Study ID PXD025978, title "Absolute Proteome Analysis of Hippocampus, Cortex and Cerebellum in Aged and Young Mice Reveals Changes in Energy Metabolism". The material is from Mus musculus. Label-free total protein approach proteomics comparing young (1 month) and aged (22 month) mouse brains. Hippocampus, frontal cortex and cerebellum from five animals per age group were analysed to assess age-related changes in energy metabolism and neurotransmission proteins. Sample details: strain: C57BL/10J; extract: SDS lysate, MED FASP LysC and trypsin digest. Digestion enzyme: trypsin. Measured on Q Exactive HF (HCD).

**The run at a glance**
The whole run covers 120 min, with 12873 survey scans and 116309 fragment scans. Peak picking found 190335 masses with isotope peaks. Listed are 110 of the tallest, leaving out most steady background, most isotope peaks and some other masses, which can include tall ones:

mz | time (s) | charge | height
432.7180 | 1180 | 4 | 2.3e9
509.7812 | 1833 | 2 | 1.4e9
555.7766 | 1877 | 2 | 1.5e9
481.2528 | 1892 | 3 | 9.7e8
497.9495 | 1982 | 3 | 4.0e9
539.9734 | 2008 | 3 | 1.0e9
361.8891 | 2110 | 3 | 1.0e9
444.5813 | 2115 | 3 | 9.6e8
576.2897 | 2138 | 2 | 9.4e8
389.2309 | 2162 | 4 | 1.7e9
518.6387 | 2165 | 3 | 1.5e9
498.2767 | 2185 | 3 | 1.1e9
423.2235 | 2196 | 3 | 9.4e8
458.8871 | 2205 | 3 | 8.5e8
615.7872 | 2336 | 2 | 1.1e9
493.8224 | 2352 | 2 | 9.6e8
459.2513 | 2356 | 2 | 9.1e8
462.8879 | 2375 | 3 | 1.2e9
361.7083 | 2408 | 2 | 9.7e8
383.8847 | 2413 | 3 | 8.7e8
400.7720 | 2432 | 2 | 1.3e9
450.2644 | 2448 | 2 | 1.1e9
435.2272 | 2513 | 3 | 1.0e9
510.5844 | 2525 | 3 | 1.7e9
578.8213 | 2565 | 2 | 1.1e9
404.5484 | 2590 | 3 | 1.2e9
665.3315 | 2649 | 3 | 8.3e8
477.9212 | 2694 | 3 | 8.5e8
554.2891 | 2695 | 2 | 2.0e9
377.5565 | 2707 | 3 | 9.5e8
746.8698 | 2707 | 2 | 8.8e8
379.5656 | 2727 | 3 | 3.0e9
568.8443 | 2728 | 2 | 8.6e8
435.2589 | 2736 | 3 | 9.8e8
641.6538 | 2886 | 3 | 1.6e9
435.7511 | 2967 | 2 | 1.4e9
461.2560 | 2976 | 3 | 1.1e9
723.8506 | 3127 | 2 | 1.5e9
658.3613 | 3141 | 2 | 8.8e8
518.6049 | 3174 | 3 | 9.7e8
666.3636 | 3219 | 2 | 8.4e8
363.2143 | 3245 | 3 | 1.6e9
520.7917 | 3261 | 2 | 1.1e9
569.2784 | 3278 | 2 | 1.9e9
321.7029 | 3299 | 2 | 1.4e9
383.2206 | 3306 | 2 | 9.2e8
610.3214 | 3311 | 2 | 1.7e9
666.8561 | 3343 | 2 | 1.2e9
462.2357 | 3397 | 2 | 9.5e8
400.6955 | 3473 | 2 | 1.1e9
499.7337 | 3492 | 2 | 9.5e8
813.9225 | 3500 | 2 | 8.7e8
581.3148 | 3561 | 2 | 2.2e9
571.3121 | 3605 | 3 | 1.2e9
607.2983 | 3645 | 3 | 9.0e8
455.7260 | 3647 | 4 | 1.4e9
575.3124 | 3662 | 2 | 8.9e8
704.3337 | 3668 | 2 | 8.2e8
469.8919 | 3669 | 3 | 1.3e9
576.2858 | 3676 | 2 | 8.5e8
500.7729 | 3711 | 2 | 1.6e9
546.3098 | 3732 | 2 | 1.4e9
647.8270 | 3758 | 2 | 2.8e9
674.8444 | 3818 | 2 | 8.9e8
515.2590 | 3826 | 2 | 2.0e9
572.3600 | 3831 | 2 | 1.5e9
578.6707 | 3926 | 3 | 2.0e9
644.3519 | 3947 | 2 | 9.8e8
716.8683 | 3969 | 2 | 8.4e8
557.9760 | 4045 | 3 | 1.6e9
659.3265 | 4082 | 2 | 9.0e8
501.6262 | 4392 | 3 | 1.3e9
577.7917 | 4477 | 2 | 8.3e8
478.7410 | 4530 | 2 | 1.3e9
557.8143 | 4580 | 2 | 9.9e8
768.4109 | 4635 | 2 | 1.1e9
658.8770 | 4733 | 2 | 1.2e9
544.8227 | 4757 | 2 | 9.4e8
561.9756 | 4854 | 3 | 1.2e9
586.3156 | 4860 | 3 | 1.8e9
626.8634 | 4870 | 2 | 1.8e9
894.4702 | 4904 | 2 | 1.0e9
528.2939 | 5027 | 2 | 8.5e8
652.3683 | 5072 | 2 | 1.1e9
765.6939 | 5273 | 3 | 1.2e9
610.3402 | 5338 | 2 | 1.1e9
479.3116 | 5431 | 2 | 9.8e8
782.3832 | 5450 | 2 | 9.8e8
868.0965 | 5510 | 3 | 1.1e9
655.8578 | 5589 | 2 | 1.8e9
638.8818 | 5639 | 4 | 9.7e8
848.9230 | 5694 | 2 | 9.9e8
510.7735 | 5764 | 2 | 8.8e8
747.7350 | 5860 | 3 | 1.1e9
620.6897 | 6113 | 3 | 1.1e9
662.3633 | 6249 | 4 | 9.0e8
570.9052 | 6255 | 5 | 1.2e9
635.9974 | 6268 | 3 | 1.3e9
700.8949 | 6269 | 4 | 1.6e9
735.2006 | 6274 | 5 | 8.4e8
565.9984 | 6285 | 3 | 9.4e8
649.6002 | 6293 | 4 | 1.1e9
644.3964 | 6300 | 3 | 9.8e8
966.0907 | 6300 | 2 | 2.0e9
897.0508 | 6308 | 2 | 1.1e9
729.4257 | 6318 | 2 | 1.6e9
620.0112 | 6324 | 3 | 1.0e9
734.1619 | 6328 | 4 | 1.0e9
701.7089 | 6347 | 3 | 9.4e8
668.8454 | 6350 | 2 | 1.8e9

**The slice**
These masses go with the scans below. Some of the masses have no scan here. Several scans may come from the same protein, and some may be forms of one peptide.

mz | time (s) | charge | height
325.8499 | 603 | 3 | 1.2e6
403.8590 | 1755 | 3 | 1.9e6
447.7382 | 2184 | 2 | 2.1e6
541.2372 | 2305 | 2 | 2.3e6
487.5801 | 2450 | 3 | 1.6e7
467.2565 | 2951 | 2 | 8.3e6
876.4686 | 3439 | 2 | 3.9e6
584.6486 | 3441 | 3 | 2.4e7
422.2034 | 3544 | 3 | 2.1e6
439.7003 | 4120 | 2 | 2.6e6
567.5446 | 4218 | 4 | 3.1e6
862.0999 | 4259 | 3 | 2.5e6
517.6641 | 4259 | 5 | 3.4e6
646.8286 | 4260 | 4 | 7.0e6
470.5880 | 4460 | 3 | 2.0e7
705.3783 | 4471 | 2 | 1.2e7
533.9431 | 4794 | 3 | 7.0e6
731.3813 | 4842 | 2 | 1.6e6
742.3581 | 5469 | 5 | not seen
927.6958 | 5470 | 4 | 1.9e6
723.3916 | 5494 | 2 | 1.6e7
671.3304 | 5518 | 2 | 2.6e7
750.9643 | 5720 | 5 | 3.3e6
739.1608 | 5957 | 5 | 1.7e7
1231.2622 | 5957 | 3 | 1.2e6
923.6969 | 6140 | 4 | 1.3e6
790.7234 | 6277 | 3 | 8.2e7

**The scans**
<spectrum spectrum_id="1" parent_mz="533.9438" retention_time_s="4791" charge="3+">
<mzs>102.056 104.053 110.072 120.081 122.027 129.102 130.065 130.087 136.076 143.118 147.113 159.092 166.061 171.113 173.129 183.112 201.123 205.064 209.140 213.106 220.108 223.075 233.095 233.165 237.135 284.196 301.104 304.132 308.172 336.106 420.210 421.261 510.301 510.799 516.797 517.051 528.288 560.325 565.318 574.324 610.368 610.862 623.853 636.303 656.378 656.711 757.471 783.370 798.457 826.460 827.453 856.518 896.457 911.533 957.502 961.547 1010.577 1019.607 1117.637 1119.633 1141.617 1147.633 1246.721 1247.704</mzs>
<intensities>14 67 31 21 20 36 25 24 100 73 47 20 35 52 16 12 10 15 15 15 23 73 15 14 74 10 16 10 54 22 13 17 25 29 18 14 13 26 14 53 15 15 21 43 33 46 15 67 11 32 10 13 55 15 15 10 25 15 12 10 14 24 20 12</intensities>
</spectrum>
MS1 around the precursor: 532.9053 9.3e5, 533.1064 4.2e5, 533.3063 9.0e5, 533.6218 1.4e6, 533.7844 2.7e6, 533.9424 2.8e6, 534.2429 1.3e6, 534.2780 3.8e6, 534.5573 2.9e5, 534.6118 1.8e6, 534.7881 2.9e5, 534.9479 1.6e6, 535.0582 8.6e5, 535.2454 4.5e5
Best match: VHAIPLRSSWVMTC
How sure: 0.99
From: Guanine nucleotide-binding protein G(I)/G(S)/G(T) subunit beta-1 (Gnb1, P62874) (or a close relative)
Explained peaks: 104.05: immonium M; 110.07: immonium H; 122.03: y1; 159.09: immonium W; 205.06: y2-H2O; 209.14: a2; 223.08: y2; 237.14: b2; 308.17: b3; 336.11: y3-H2O; 421.26: b4; 565.32: b10-H2O++; 574.32: b10++; 623.85: b11++; 856.52: b8-H2O; 961.55: b9; 1147.63: b10; 1246.72: b11

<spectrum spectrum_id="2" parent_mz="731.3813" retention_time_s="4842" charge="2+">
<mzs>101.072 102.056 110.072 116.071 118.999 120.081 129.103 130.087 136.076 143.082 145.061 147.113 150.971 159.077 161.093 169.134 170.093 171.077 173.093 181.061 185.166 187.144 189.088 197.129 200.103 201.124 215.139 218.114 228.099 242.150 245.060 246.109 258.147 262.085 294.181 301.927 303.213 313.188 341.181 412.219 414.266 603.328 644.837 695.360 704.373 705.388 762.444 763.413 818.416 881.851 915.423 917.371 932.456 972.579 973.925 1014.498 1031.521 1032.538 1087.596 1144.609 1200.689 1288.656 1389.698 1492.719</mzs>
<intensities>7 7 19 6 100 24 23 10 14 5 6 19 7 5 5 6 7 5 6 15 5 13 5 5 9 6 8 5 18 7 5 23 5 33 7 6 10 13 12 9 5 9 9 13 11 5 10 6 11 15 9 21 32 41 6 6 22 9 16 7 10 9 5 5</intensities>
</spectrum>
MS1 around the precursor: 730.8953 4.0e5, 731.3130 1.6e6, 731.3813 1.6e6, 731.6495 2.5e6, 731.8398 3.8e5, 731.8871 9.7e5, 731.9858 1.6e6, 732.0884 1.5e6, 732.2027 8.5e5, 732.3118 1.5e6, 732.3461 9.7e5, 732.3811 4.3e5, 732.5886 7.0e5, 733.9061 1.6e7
Best match: NM(ox)IDPLGTSSLGLK
How sure: 0.90
From: Sodium- and chloride-dependent glycine transporter 2 (Slc6a5, Q761V0)
Explained peaks: 129.10: y1-H2O; 130.09: y1-NH3; 147.11: y1; 245.06: b2-NH3; 262.09: b2; 762.44: y8; 972.58: y10; 1087.60: y11; 1200.69: y12

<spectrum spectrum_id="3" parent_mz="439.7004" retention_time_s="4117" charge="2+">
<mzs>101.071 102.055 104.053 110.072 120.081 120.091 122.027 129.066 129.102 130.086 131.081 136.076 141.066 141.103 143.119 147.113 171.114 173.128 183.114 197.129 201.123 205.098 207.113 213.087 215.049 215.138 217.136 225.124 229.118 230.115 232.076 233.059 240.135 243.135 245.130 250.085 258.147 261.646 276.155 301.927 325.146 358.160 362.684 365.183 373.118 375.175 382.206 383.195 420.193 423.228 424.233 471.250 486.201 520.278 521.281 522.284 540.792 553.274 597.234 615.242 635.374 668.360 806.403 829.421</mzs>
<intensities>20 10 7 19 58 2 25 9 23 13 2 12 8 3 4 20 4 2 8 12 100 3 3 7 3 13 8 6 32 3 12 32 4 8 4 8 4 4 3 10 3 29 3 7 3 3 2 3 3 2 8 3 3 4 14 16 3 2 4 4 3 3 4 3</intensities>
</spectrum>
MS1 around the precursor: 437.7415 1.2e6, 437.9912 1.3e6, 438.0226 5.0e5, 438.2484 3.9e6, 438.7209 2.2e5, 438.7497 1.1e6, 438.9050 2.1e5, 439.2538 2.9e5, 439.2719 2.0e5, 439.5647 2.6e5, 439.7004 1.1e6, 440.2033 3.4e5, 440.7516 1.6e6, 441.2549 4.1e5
Best match: DLELGTQC
How sure: 0.65
From: Sodium- and chloride-dependent glycine transporter 2 (Slc6a5, Q761V0), if the peptide is right
Explained peaks: 101.07: immonium Q; 102.06: immonium E; 122.03: y1; 201.12: a2; 229.12: b2; 232.08: y2-H2O; 233.06: y2-NH3; 250.09: y2; 358.16: b3; 471.25: b4

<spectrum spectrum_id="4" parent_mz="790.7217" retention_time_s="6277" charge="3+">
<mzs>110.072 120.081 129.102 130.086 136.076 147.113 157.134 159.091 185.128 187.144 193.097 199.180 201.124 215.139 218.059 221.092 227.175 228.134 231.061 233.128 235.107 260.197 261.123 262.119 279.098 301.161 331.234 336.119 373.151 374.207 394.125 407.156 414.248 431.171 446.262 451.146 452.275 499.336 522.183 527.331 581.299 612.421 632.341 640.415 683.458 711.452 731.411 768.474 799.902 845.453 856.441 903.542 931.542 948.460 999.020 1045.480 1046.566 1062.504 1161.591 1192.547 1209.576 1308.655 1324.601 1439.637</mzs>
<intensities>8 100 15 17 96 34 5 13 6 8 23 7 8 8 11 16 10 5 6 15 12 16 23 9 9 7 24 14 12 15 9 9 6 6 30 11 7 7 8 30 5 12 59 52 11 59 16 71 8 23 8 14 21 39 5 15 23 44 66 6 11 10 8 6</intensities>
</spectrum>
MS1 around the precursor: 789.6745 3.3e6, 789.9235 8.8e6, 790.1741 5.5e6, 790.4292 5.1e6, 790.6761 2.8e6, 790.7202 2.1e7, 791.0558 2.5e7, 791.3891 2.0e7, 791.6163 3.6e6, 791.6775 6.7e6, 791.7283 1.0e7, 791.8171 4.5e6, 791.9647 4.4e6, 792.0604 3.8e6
Best match: SGRLLLAGYDDFNCNVWDALK
How sure: 0.99
From: Guanine nucleotide-binding protein G(I)/G(S)/G(T) subunit beta-1 (Gnb1, P62874)
Explained peaks: 120.08: immonium F; 129.10: y1-H2O; 130.09: y1-NH3; 136.08: immonium Y; 147.11: y1; 157.13: int. LA-CO; 159.09: immonium W; 185.13: int. LA; 193.10: int. GY-CO; 199.18: int. LL-CO; 218.06: int. NC; 221.09: int. GY; 227.18: int. LL; 231.06: int. DD; 260.20: y2; 262.12: int. FN; 279.10: int. YD; 301.16: b3; 331.23: y3; 336.12: int. GYD; 373.15: int. WDA; 394.13: int. YDD; 407.16: int. AGYD; 414.25: b4; 431.17: int. NCNV; 446.26: y4; 451.15: int. GYDD; 499.34: a5; 527.33: b5; 581.30: b11++; 612.42: a6; 632.34: y5; 640.42: b6; 683.46: a7; 711.45: b7; 731.41: y6; 768.47: b8; 845.45: y7; 903.54: a9; 931.54: b9; 948.46: y8; 1045.48: y9-NH3; 1046.57: b10; 1062.50: y9; 1161.59: b11; 1192.55: y10-NH3; 1209.58: y10; 1308.66: b12; 1324.60: y11; 1439.64: y12

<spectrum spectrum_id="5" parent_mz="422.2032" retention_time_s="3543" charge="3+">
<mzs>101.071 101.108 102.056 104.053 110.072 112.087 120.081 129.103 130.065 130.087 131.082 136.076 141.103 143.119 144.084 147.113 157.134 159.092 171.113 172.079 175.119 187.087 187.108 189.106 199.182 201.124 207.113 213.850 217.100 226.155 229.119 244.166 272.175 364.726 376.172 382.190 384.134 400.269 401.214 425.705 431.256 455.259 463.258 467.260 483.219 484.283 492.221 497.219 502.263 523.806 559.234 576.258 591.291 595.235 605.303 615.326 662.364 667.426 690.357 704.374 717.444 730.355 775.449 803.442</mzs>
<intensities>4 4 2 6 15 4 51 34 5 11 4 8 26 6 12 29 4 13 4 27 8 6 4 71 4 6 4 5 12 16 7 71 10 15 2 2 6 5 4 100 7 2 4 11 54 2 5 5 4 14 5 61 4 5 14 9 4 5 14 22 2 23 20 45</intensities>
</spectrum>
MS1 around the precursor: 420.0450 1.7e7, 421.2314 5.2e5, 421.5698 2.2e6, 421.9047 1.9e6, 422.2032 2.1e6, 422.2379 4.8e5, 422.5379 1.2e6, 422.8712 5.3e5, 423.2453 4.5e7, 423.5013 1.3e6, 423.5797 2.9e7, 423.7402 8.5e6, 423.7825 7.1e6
Best match: LWDVREGMCR
How sure: 0.99
From: Guanine nucleotide-binding protein G(I)/G(S)/G(T) subunit beta-1 (Gnb1, P62874)
Explained peaks: 102.06: immonium E; 104.05: immonium M; 112.09: immonium R-NH3; 159.09: immonium W; 175.12: y1; 272.18: a2; 376.17: y6++; 425.71: y7++; 483.22: y8++; 576.26: y9++; 595.24: y5

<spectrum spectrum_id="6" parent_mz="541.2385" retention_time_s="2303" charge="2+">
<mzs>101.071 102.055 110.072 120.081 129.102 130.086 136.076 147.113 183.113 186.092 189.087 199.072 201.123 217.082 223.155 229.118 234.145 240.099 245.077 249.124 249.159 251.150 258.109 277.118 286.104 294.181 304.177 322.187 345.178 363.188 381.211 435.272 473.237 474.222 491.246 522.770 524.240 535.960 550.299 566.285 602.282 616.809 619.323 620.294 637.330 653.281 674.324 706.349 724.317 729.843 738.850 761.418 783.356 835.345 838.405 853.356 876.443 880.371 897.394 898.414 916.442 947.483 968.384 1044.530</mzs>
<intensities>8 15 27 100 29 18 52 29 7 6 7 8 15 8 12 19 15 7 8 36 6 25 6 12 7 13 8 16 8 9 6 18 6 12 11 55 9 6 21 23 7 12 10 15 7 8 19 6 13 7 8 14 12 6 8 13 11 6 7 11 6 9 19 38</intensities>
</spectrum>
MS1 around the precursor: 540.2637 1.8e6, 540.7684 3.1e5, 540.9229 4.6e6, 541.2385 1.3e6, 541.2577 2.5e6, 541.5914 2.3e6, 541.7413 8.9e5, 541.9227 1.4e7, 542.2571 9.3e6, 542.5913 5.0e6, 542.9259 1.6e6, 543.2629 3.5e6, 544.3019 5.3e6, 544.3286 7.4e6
Best match: LDEAEDDFK
How sure: 0.99
From: DnaJ homolog subfamily C member 3 (Dnajc3, Q91YW3)
Explained peaks: 102.06: immonium E; 120.08: immonium F; 129.10: y1-H2O; 130.09: y1-NH3; 147.11: y1; 201.12: a2; 229.12: b2; 294.18: y2; 524.24: y4; 653.28: y5; 724.32: y6; 835.35: y7-H2O; 853.36: y7; 968.38: y8

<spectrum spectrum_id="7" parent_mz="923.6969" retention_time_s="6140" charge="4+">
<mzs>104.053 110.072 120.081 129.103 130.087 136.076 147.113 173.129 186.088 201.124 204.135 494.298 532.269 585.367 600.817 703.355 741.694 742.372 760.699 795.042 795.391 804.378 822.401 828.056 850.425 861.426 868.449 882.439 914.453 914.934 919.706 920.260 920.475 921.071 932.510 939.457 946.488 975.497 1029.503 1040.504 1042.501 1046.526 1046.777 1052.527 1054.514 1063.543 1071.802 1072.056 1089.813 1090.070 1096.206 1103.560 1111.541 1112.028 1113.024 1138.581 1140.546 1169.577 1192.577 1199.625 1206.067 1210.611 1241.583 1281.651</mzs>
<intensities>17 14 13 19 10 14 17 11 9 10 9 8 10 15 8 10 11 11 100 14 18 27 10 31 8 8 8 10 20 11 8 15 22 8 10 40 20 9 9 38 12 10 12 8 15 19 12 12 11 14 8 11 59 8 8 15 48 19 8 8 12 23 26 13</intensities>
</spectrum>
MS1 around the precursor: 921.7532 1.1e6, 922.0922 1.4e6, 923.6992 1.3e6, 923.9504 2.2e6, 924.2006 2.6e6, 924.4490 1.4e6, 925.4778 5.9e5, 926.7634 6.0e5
Best match: ADRAGVLAGHDNRVSCLGVTDDGMAVATGSWDSFLK
How sure: 0.90
From: Guanine nucleotide-binding protein G(I)/G(S)/G(T) subunit beta-1 (Gnb1, P62874)
Explained peaks: 104.05: immonium M; 110.07: immonium H; 120.08: immonium F; 129.10: y1-H2O; 130.09: y1-NH3; 147.11: y1; 173.13: int. VT-CO; 201.12: int. VT; 204.14: y3++; 494.30: y4; 532.27: b11++; 703.36: b21+++; 741.69: b22+++; 760.70: b23+++; 804.38: b24+++; 828.06: b25+++; 868.45: b17++; 882.44: y7; 939.46: y8; 946.49: b19++; 1040.50: y9; 1054.51: b21++; 1063.54: b11; 1111.54: y10; 1112.03: b22++; 1140.55: b23++; 1206.07: b24++; 1210.61: y11; 1241.58: b25++; 1281.65: y12

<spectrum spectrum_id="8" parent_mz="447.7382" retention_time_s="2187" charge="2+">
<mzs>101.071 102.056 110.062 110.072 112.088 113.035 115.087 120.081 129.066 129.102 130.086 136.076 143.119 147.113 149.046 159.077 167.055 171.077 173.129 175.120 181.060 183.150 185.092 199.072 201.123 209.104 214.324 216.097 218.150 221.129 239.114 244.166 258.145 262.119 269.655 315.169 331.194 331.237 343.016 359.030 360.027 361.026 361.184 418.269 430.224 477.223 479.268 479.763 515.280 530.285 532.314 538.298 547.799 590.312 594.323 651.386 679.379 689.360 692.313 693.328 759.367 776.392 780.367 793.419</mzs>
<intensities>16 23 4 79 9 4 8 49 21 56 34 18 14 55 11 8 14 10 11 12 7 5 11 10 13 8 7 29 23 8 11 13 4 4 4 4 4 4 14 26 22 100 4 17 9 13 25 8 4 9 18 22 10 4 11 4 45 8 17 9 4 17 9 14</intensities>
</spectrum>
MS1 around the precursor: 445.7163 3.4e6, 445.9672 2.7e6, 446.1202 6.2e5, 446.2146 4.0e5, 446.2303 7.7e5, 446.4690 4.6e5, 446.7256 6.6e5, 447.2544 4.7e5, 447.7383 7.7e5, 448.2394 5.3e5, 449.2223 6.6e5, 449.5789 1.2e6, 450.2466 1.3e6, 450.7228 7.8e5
Best match: TNFNSLAK
How sure: 0.99
From: sn-1-specific diacylglycerol lipase ABHD11 (Abhd11, Q8K4F5)
Explained peaks: 120.08: immonium F; 129.10: y1-H2O; 130.09: y1-NH3; 147.11: y1; 199.07: b2-NH3; 201.12: y2-NH3; 216.10: b2; 218.15: y2; 258.15: y5-NH3++; 315.17: int. NSL; 331.19: y6-H2O++; 331.24: y3; 418.27: y4; 515.28: y5-NH3; 532.31: y5; 679.38: y6; 776.39: y7-NH3; 793.42: y7

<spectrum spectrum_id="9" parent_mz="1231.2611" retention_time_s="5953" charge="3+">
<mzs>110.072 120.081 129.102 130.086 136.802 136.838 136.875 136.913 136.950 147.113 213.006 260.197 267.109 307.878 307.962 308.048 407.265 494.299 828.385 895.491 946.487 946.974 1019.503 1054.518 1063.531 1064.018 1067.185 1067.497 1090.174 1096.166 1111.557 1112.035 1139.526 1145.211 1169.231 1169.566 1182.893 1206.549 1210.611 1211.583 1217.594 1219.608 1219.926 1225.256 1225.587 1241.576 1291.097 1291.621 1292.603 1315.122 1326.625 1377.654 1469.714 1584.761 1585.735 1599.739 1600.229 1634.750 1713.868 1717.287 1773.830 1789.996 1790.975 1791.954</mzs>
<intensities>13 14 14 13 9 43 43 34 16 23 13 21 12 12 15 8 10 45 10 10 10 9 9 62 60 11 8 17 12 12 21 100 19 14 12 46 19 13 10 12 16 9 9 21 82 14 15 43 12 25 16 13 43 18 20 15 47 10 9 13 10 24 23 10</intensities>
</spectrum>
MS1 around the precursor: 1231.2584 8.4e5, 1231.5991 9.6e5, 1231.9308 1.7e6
The same neutral mass as scan 7, in a different charge state, but 3 min earlier. Shared peaks include that scan's b19++, b21++, b22++, b25++, y1, y4, y10 and y11.
Best match: ADRAGVLAGHDNRVSCLGVTDDGMAVATGSWDSFLK
How sure: 0.90
From: Guanine nucleotide-binding protein G(I)/G(S)/G(T) subunit beta-1 (Gnb1, P62874)
Explained peaks: 110.07: immonium H; 120.08: immonium F; 129.10: y1-H2O; 130.09: y1-NH3; 147.11: y1; 260.20: y2; 407.27: y3; 494.30: y4; 946.49: b19++; 1054.52: b21++; 1063.53: b11; 1111.56: y10; 1112.04: b22++; 1169.23: y34+++; 1169.57: y34+++ isotope; 1210.61: y11; 1225.26: parent-H2O+++; 1225.59: parent-NH3+++; 1241.58: b25++; 1315.12: y25++; 1326.63: b27++; 1469.71: y14; 1599.74: b32++; 1600.23: b32++ isotope; 1634.75: b33-NH3++

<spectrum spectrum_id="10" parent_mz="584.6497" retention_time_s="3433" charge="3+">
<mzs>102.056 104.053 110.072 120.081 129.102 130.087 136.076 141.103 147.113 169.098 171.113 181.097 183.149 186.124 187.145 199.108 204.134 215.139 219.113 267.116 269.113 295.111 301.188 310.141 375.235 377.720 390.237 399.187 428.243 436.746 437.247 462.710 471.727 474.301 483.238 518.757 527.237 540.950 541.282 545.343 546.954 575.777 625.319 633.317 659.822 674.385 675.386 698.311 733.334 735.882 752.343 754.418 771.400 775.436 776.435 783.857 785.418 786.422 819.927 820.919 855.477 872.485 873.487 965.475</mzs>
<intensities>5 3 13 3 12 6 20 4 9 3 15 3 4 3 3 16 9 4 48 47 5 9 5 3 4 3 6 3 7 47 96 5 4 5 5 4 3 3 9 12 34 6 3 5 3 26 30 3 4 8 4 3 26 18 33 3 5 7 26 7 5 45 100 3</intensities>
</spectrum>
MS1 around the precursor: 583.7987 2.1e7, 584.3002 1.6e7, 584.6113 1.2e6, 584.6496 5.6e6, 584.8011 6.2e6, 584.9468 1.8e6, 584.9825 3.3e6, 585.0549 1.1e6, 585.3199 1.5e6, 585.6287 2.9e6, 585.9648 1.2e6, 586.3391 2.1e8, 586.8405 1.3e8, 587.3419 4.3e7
Best match: IPALRGPEEDANVSVGK
How sure: 0.90
From: Sodium- and chloride-dependent glycine transporter 2 (Slc6a5, Q761V0)
Explained peaks: 102.06: immonium E; 129.10: y1-H2O; 130.09: y1-NH3; 147.11: y1; 183.15: a2; 186.12: y2-H2O; 204.13: y2; 390.24: y4; 546.95: y16+++; 674.39: y7; 735.88: y14++; 771.40: y15++; 819.93: y16++

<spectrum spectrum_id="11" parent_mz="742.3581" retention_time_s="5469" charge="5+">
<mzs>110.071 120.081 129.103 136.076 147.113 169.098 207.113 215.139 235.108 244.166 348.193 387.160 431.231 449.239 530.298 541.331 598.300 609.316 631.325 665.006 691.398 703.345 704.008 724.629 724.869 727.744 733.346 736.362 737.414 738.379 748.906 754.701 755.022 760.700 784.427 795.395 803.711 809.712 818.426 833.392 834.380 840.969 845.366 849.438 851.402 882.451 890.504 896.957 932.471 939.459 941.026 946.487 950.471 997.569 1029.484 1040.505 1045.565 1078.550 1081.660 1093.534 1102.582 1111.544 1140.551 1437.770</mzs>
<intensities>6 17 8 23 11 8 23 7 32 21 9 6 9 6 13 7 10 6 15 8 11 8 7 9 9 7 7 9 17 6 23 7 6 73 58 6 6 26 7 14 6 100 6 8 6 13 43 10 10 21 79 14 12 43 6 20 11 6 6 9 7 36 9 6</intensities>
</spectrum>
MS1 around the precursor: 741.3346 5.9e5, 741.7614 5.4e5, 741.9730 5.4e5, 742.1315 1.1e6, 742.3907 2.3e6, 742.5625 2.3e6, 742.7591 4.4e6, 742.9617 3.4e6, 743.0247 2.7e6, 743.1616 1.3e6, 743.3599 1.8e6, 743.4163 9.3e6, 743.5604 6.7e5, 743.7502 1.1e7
Compared with scan 9, this peptide measures about 15.99 Da heavier. Shared peaks include that scan's b19++, y1 and y10.
Best match: ADRAGVLAGHDNRVSCLGVTDDGM(ox)AVATGSWDSFLK
How sure: 0.90
From: Guanine nucleotide-binding protein G(I)/G(S)/G(T) subunit beta-1 (Gnb1, P62874)
Explained peaks: 110.07: immonium H; 120.08: immonium F; 129.10: y1-H2O; 147.11: y1; 348.19: int. SFL; 598.30: b18+++; 609.32: y5; 631.33: b19+++; 665.01: b20+++; 703.35: b21+++; 760.70: b23+++; 795.40: y6; 809.71: b24+++; 833.39: b25+++; 882.45: y7; 896.96: b18++; 939.46: y8; 946.49: b19++; 1040.51: y9; 1093.53: y10-H2O; 1111.54: y10; 1140.55: b23++

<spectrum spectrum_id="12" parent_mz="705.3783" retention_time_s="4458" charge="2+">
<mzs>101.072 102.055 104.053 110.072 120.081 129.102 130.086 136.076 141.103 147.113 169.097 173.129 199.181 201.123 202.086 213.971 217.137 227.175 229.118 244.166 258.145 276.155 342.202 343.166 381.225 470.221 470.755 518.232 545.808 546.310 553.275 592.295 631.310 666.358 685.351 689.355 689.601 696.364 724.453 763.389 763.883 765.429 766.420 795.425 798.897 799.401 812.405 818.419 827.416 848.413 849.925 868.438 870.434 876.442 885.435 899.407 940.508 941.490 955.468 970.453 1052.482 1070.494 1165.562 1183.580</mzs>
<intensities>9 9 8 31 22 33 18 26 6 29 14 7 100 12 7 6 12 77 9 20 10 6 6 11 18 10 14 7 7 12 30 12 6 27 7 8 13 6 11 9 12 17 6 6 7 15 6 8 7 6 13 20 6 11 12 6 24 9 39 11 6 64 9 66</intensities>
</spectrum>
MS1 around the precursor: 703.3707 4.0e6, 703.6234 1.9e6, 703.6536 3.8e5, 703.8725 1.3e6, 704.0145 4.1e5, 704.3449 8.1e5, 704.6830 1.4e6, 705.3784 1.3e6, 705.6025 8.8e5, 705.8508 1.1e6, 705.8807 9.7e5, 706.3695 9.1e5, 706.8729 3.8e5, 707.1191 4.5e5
Best match: LLLDSCVIGDHPK
How sure: 0.99
From: Sodium- and chloride-dependent glycine transporter 2 (Slc6a5, Q761V0)
Explained peaks: 110.07: immonium H; 129.10: y1-H2O; 130.09: y1-NH3; 147.11: y1; 199.18: a2; 201.12: int. LD-CO; 227.18: b2; 229.12: int. LD; 244.17: y2; 342.20: int. LLD; 381.23: y3; 553.28: y5; 592.30: y11++; 666.36: y6; 765.43: y7; 868.44: y8; 955.47: y9; 1052.48: y10-H2O; 1070.49: y10; 1165.56: y11-H2O; 1183.58: y11

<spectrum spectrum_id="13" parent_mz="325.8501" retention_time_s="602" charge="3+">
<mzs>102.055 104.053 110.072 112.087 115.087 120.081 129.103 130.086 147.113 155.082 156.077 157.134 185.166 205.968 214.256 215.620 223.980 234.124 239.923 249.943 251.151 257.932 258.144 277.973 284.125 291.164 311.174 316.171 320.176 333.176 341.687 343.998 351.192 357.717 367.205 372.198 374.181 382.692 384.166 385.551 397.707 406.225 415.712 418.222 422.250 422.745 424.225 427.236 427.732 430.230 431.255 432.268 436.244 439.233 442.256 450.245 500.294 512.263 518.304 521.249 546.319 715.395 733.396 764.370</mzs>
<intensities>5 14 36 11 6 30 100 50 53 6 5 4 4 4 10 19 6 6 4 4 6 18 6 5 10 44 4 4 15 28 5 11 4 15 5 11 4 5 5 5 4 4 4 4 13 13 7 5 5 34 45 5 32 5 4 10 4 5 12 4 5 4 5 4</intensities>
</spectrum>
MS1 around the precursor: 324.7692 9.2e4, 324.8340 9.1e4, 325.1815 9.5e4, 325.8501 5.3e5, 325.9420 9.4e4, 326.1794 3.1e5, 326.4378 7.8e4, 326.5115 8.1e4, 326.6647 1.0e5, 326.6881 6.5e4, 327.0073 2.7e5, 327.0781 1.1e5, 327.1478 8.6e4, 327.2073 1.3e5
Best match: NFRKPGEK
How sure: 0.99
From: Non-POU domain-containing octamer-binding protein (Nono, Q99K48)
Explained peaks: 102.06: immonium E; 112.09: immonium R-NH3; 120.08: immonium F; 129.10: y1-H2O; 130.09: y1-NH3; 147.11: y1; 155.08: int. PG; 215.62: y4++; 234.12: a2; 258.14: y2-H2O; 284.13: int. PGE; 320.18: parent-NH3+++; 333.18: y3; 341.69: b6-H2O++; 357.72: y6++; 418.22: b3; 422.25: y7-H2O++; 422.75: y7-NH3++; 430.23: y4; 431.26: y7++; 546.32: b4

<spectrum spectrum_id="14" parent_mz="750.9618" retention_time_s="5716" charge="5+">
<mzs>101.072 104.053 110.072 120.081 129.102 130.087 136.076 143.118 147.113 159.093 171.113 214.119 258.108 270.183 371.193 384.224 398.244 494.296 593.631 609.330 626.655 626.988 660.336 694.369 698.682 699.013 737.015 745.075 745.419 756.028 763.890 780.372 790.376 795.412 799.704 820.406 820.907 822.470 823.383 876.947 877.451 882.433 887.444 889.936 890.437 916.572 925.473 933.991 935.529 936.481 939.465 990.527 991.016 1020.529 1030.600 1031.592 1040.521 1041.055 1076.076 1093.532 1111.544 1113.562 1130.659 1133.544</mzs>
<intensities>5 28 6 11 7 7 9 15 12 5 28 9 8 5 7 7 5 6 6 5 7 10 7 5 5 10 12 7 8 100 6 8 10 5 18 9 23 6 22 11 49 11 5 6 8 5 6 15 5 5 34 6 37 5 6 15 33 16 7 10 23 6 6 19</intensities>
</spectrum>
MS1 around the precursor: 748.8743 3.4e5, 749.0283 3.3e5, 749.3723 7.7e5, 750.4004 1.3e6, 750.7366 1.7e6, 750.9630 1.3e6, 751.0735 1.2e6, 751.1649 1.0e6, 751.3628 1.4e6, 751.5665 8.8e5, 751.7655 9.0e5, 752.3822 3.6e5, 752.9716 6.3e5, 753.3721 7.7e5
Best match: unknown

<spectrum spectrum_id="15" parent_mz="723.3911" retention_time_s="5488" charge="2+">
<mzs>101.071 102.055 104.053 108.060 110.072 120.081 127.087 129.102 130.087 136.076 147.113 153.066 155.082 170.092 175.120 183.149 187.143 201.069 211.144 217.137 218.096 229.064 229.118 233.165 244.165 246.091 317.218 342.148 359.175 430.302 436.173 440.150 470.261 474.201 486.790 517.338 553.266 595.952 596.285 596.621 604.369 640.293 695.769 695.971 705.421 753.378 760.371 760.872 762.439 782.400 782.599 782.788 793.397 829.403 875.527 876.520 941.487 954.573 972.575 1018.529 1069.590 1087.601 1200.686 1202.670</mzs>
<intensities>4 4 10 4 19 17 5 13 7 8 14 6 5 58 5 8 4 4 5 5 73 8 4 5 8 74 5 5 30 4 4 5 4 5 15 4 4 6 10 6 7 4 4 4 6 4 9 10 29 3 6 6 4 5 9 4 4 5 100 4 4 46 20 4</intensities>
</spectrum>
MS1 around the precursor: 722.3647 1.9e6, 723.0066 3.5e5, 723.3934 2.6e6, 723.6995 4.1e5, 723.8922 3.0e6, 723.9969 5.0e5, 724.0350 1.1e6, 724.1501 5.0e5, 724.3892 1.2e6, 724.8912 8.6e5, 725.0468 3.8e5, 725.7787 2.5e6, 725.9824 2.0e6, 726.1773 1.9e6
Against scan 2, the neutral mass is about 15.98 Da lighter. Shared peaks include scan 2's y1, y8, y10, y11 and y12.
Best match: NMIDPLGTSSLGLK
How sure: 0.99
From: Sodium- and chloride-dependent glycine transporter 2 (Slc6a5, Q761V0)
Explained peaks: 104.05: immonium M; 129.10: y1-H2O; 130.09: y1-NH3; 147.11: y1; 183.15: int. PL-CO; 211.14: int. PL; 218.10: a2; 229.06: b2-NH3; 229.12: int. ID; 246.09: b2; 317.22: y3; 342.15: b3-NH3; 359.18: b3; 430.30: y4; 474.20: b4; 486.79: y10++; 517.34: y5; 604.37: y6; 705.42: y7; 762.44: y8; 875.53: y9; 954.57: y10-H2O; 972.58: y10; 1069.59: y11-H2O; 1087.60: y11; 1200.69: y12

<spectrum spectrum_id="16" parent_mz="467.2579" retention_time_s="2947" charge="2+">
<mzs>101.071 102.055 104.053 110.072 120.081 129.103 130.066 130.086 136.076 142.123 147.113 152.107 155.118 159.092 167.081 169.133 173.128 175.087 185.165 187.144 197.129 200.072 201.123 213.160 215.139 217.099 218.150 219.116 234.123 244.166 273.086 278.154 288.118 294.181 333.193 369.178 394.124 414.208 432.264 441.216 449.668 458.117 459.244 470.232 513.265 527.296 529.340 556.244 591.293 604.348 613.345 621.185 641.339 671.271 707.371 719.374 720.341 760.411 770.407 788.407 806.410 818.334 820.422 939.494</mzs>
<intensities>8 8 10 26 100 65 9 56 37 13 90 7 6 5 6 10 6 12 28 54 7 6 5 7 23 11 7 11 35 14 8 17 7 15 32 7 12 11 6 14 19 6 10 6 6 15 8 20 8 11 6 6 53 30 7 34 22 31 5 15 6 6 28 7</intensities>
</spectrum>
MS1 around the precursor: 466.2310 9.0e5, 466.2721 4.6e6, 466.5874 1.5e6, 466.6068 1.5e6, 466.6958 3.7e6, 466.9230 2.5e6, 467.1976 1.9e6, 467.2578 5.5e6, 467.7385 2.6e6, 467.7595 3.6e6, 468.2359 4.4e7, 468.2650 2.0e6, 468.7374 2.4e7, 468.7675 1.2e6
Best match: LTDATVWK
How sure: 0.99
From: Sodium- and chloride-dependent glycine transporter 2 (Slc6a5, Q761V0)
Explained peaks: 129.10: y1-H2O; 130.09: y1-NH3; 147.11: y1; 159.09: immonium W; 187.14: a2; 197.13: b2-H2O; 215.14: b2; 288.12: int. TDA; 333.19: y2; 432.26: y3; 604.35: y5; 719.37: y6; 820.42: y7

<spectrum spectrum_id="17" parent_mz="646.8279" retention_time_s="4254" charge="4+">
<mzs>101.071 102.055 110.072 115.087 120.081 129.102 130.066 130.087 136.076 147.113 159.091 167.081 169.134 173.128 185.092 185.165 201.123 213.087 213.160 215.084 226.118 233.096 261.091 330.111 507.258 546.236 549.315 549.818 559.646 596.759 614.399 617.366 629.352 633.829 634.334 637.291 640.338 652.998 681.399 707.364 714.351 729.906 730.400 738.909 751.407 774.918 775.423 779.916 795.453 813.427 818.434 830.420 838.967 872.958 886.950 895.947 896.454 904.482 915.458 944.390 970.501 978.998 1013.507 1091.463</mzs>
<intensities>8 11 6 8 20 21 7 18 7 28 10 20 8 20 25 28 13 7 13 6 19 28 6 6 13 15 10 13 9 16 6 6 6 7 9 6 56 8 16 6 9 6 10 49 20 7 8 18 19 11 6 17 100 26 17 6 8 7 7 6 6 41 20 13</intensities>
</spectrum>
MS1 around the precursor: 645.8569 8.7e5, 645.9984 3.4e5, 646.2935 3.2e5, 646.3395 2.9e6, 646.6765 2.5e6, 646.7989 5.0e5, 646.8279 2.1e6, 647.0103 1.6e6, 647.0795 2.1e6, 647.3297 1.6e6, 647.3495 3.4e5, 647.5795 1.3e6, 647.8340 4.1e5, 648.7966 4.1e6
Best match: LVCSPQPDWGPFLAQHRGERYK
How sure: 0.90
From: Sodium- and chloride-dependent glycine transporter 2 (Slc6a5, Q761V0)
Explained peaks: 101.07: immonium Q; 102.06: immonium E; 110.07: immonium H; 120.08: immonium F; 129.10: y1-H2O; 130.09: y1-NH3; 136.08: immonium Y; 147.11: y1; 159.09: immonium W; 185.17: a2; 213.16: b2; 634.33: y5-H2O; 653.00: y16+++; 751.41: y12++; 779.92: y13++; 872.96: y14++; 979.00: y16++

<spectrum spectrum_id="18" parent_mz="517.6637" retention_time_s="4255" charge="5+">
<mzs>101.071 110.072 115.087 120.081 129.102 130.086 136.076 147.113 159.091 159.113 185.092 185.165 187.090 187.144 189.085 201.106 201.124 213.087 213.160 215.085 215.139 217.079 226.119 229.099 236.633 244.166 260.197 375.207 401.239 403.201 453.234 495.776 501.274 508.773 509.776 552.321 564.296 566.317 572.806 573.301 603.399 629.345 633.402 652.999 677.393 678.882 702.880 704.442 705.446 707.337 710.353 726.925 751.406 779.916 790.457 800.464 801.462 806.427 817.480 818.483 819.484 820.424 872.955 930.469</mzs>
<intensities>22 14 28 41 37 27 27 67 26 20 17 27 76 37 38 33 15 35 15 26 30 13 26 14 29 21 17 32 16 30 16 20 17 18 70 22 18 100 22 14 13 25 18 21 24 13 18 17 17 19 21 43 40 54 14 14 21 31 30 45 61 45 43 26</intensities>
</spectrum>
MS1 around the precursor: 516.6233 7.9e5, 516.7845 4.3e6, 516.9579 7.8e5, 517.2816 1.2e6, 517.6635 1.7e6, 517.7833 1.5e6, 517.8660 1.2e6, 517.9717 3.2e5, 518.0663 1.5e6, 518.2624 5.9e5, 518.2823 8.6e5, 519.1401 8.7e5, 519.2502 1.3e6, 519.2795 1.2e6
The same neutral mass as scan 17, at another charge and at about the same time. Recurring here: scan 17's b2, y1, y12++, y13++, y14++ and y16+++.
Best match: LVCSPQPDWGPFLAQHRGERYK
How sure: 0.99
From: Sodium- and chloride-dependent glycine transporter 2 (Slc6a5, Q761V0)
Explained peaks: 101.07: immonium Q; 110.07: immonium H; 120.08: immonium F; 129.10: y1-H2O; 130.09: y1-NH3; 136.08: immonium Y; 147.11: y1; 159.09: immonium W; 185.17: a2; 213.16: b2; 375.21: a4; 403.20: b4; 501.27: y12+++; 572.81: y9++; 629.35: y10++; 653.00: y16+++; 702.88: y11++; 751.41: y12++; 779.92: y13++; 872.96: y14++; 930.47: y15++

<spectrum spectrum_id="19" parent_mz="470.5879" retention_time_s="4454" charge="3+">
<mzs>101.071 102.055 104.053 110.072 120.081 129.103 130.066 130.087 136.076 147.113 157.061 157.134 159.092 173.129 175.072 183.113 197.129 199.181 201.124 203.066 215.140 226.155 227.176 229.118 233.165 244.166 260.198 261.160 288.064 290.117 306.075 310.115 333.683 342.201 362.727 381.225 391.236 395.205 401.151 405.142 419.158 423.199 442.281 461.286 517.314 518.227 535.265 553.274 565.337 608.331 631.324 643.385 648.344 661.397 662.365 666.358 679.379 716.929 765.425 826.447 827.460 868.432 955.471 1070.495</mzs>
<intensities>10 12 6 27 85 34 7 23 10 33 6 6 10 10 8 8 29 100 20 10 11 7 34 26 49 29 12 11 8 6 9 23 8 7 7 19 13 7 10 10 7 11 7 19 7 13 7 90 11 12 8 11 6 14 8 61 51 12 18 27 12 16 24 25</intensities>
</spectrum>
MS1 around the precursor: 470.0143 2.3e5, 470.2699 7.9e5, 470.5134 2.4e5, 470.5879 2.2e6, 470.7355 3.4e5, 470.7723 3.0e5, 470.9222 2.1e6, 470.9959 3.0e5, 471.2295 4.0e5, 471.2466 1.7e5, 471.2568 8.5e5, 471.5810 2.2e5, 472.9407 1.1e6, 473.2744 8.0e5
The same neutral mass as scan 12, in a different charge state and at about the same time. Shared peaks include scan 12's y2, y3, y5, y6, y7, y8, y9 and y10.
Best match: LLLDSCVIGDHPK
How sure: 0.99
From: Sodium- and chloride-dependent glycine transporter 2 (Slc6a5, Q761V0)
Explained peaks: 110.07: immonium H; 129.10: y1-H2O; 130.09: y1-NH3; 147.11: y1; 175.07: int. DS-CO; 199.18: a2; 201.12: int. LD-CO; 203.07: int. DS; 226.16: y2-H2O; 227.18: b2; 229.12: int. LD; 244.17: y2; 288.06: int. DSC-H2O; 290.12: int. SCV; 306.08: int. DSC; 310.12: int. GDH; 333.68: y6++; 342.20: int. LLD; 381.23: y3; 405.14: int. DSCV; 419.16: int. LDSC; 423.20: int. IGDH; 535.27: y5-H2O; 553.27: y5; 648.34: y6-H2O; 666.36: y6; 765.43: y7; 868.43: y8; 955.47: y9; 1070.50: y10

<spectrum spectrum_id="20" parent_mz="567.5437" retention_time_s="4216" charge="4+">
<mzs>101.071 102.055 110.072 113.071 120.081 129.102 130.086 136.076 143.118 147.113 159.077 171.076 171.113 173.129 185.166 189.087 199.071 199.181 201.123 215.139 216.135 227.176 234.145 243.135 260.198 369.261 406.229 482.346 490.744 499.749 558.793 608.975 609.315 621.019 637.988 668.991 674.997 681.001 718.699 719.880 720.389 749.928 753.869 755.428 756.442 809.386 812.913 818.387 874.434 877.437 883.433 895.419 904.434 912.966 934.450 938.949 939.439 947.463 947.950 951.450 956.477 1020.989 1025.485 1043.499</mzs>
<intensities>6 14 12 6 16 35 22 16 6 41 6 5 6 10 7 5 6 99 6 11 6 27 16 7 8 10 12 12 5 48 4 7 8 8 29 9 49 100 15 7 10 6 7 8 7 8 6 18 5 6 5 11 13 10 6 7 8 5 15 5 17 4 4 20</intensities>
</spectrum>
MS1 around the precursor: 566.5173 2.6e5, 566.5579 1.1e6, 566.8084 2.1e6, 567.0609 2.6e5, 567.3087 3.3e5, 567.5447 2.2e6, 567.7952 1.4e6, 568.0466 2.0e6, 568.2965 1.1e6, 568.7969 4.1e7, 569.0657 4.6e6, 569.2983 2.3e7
Best match: LIESAEELIRDGRYTDATSK
How sure: 0.99
From: DnaJ homolog subfamily C member 3 (Dnajc3, Q91YW3)
Explained peaks: 102.06: immonium E; 129.10: y1-H2O; 130.09: y1-NH3; 136.08: immonium Y; 147.11: y1; 159.08: int. SA; 171.08: int. TS-H2O; 189.09: int. TS; 199.18: a2; 215.14: int. IE-CO; 216.14: y2-H2O; 227.18: b2; 234.15: y2; 243.14: int. IE; 406.23: y4; 490.74: y9-H2O++; 499.75: y9++; 608.98: y16+++; 637.99: y17+++; 681.00: y18+++; 718.70: y19+++; 812.91: y14++; 877.44: y15++; 912.97: y16++; 947.46: y17-H2O++; 956.48: y17++; 1020.99: y18++

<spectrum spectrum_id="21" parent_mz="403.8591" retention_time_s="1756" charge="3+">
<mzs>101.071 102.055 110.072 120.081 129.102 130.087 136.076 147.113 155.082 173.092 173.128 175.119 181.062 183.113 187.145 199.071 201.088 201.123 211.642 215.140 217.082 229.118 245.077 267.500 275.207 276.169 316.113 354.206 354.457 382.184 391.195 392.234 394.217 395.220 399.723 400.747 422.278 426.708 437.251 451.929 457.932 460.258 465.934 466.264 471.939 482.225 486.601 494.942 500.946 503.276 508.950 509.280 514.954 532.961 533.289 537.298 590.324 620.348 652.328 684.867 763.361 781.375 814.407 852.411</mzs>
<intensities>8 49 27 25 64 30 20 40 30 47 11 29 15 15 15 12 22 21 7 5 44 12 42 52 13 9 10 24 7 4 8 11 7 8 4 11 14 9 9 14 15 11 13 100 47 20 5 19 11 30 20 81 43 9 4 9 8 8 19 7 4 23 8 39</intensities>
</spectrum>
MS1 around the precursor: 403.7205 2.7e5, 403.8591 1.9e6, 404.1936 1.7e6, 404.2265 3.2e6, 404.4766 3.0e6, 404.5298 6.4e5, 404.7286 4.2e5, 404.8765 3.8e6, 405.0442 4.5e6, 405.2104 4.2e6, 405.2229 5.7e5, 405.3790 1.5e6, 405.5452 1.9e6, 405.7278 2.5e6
Relative to scan 6, the neutral mass is about 128.09 Da heavier. The peaks in common include that scan's b2 and y1. Shifted by that mass: scan 6's y2 to 422.28 (y3 here), y4 to 652.33 (y5 here), y5 to 781.38 (y6 here), y6 to 852.41 (y7 here).
Best match: LDEAEDDFKK
How sure: 0.99
From: DnaJ homolog subfamily C member 3 (Dnajc3, Q91YW3)
Explained peaks: 102.06: immonium E; 120.08: immonium F; 129.10: y1-H2O; 130.09: y1-NH3; 147.11: y1; 201.12: a2; 211.64: y3++; 229.12: b2; 275.21: y2; 316.11: int. DEA; 382.18: y6-H2O++; 391.20: y6++; 422.28: y3; 426.71: y7++; 482.23: y8-H2O++; 537.30: y4; 652.33: y5; 763.36: y6-H2O; 781.38: y6; 852.41: y7

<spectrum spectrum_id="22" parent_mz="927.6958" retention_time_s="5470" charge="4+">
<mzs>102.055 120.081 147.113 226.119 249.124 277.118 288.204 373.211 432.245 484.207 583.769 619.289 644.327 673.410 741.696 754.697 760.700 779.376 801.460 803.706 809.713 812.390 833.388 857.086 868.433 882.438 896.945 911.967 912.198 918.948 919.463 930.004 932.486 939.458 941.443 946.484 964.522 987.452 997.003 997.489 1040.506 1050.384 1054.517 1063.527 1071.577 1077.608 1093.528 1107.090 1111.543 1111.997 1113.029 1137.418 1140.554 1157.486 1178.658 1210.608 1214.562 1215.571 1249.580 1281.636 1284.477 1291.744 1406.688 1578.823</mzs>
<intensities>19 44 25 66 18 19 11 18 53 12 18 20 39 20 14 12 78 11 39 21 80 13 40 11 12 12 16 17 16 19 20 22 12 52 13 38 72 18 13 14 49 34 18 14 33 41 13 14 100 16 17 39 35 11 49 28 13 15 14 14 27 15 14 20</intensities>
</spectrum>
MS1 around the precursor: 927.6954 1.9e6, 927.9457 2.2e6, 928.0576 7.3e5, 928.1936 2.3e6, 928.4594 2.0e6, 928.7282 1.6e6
The same neutral mass as scan 11, at another charge and at about the same time. The peaks in common include scan 11's b23+++, b24+++, b25+++, y1, y7, y8, y9 and y10.
Best match: ADRAGVLAGHDNRVSCLGVTDDGM(ox)AVATGSWDSFLK
How sure: 0.90
From: Guanine nucleotide-binding protein G(I)/G(S)/G(T) subunit beta-1 (Gnb1, P62874)
Explained peaks: 120.08: immonium F; 147.11: y1; 741.70: b22+++; 760.70: b23+++; 809.71: b24+++; 833.39: b25+++; 868.43: b17++; 882.44: y7; 896.95: b18++; 939.46: y8; 946.48: b19++; 997.00: b20++; 1040.51: y9; 1054.52: b21++; 1063.53: b11; 1093.53: y10-H2O; 1111.54: y10; 1140.55: b23++; 1210.61: y11; 1249.58: b25++; 1281.64: y12

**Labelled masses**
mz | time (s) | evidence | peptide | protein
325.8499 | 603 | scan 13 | NFRKPGEK | Nono
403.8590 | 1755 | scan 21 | LDEAEDDFKK | Dnajc3
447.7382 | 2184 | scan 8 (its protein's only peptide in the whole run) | TNFNSLAK | Abhd11 (rests on one peptide)
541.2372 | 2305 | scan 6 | LDEAEDDFK | Dnajc3
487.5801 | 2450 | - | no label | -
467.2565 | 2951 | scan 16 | LTDATVWK | Slc6a5
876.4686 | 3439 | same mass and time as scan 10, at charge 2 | IPALRGPEEDANVSVGK | Slc6a5
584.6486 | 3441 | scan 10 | IPALRGPEEDANVSVGK | Slc6a5
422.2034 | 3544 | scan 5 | LWDVREGMCR | Gnb1
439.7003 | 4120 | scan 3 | DLELGTQC (uncertain) | Slc6a5, if the peptide is right
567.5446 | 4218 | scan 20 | LIESAEELIRDGRYTDATSK | Dnajc3
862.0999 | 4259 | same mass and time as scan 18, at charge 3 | LVCSPQPDWGPFLAQHRGERYK | Slc6a5
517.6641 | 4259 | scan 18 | LVCSPQPDWGPFLAQHRGERYK | Slc6a5
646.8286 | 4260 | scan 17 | LVCSPQPDWGPFLAQHRGERYK | Slc6a5
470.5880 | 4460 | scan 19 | LLLDSCVIGDHPK | Slc6a5
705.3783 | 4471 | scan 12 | LLLDSCVIGDHPK | Slc6a5
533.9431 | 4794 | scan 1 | VHAIPLRSSWVMTC | Gnb1 (or a close relative)
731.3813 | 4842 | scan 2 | NM(ox)IDPLGTSSLGLK | Slc6a5
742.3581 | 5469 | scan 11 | ADRAGVLAGHDNRVSCLGVTDDGM(ox)AVATGSWDSFLK | Gnb1
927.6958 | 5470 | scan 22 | ADRAGVLAGHDNRVSCLGVTDDGM(ox)AVATGSWDSFLK | Gnb1
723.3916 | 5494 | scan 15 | NMIDPLGTSSLGLK | Slc6a5
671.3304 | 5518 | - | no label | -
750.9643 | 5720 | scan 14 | no label | -
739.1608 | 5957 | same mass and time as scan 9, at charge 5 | ADRAGVLAGHDNRVSCLGVTDDGMAVATGSWDSFLK | Gnb1
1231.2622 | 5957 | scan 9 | ADRAGVLAGHDNRVSCLGVTDDGMAVATGSWDSFLK | Gnb1
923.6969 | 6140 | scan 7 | ADRAGVLAGHDNRVSCLGVTDDGMAVATGSWDSFLK | Gnb1
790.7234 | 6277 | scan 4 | SGRLLLAGYDDFNCNVWDALK | Gnb1

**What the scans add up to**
- Scans 1, 4, 5, 7, 9, 11 and 22: 4 peptides of Guanine nucleotide-binding protein G(I)/G(S)/G(T) subunit beta-1 (Gnb1, P62874). These scans cover residues 90-103, 210-219 and 281-337 of its 340 residues. 1 of the peptides could also come from a close relative.
- Scans 2, 10, 12, 15, 16, 17, 18 and 19: 5 peptides of Sodium- and chloride-dependent glycine transporter 2 (Slc6a5, Q761V0). These scans cover residues 124-140, 328-340, 463-470 and 752-787 of its 799 residues. Scan 3 may belong here too.
- Scans 6, 20 and 21: 3 peptides of DnaJ homolog subfamily C member 3 (Dnajc3, Q91YW3). These scans cover residues 121-130 and 271-290 of its 504 residues.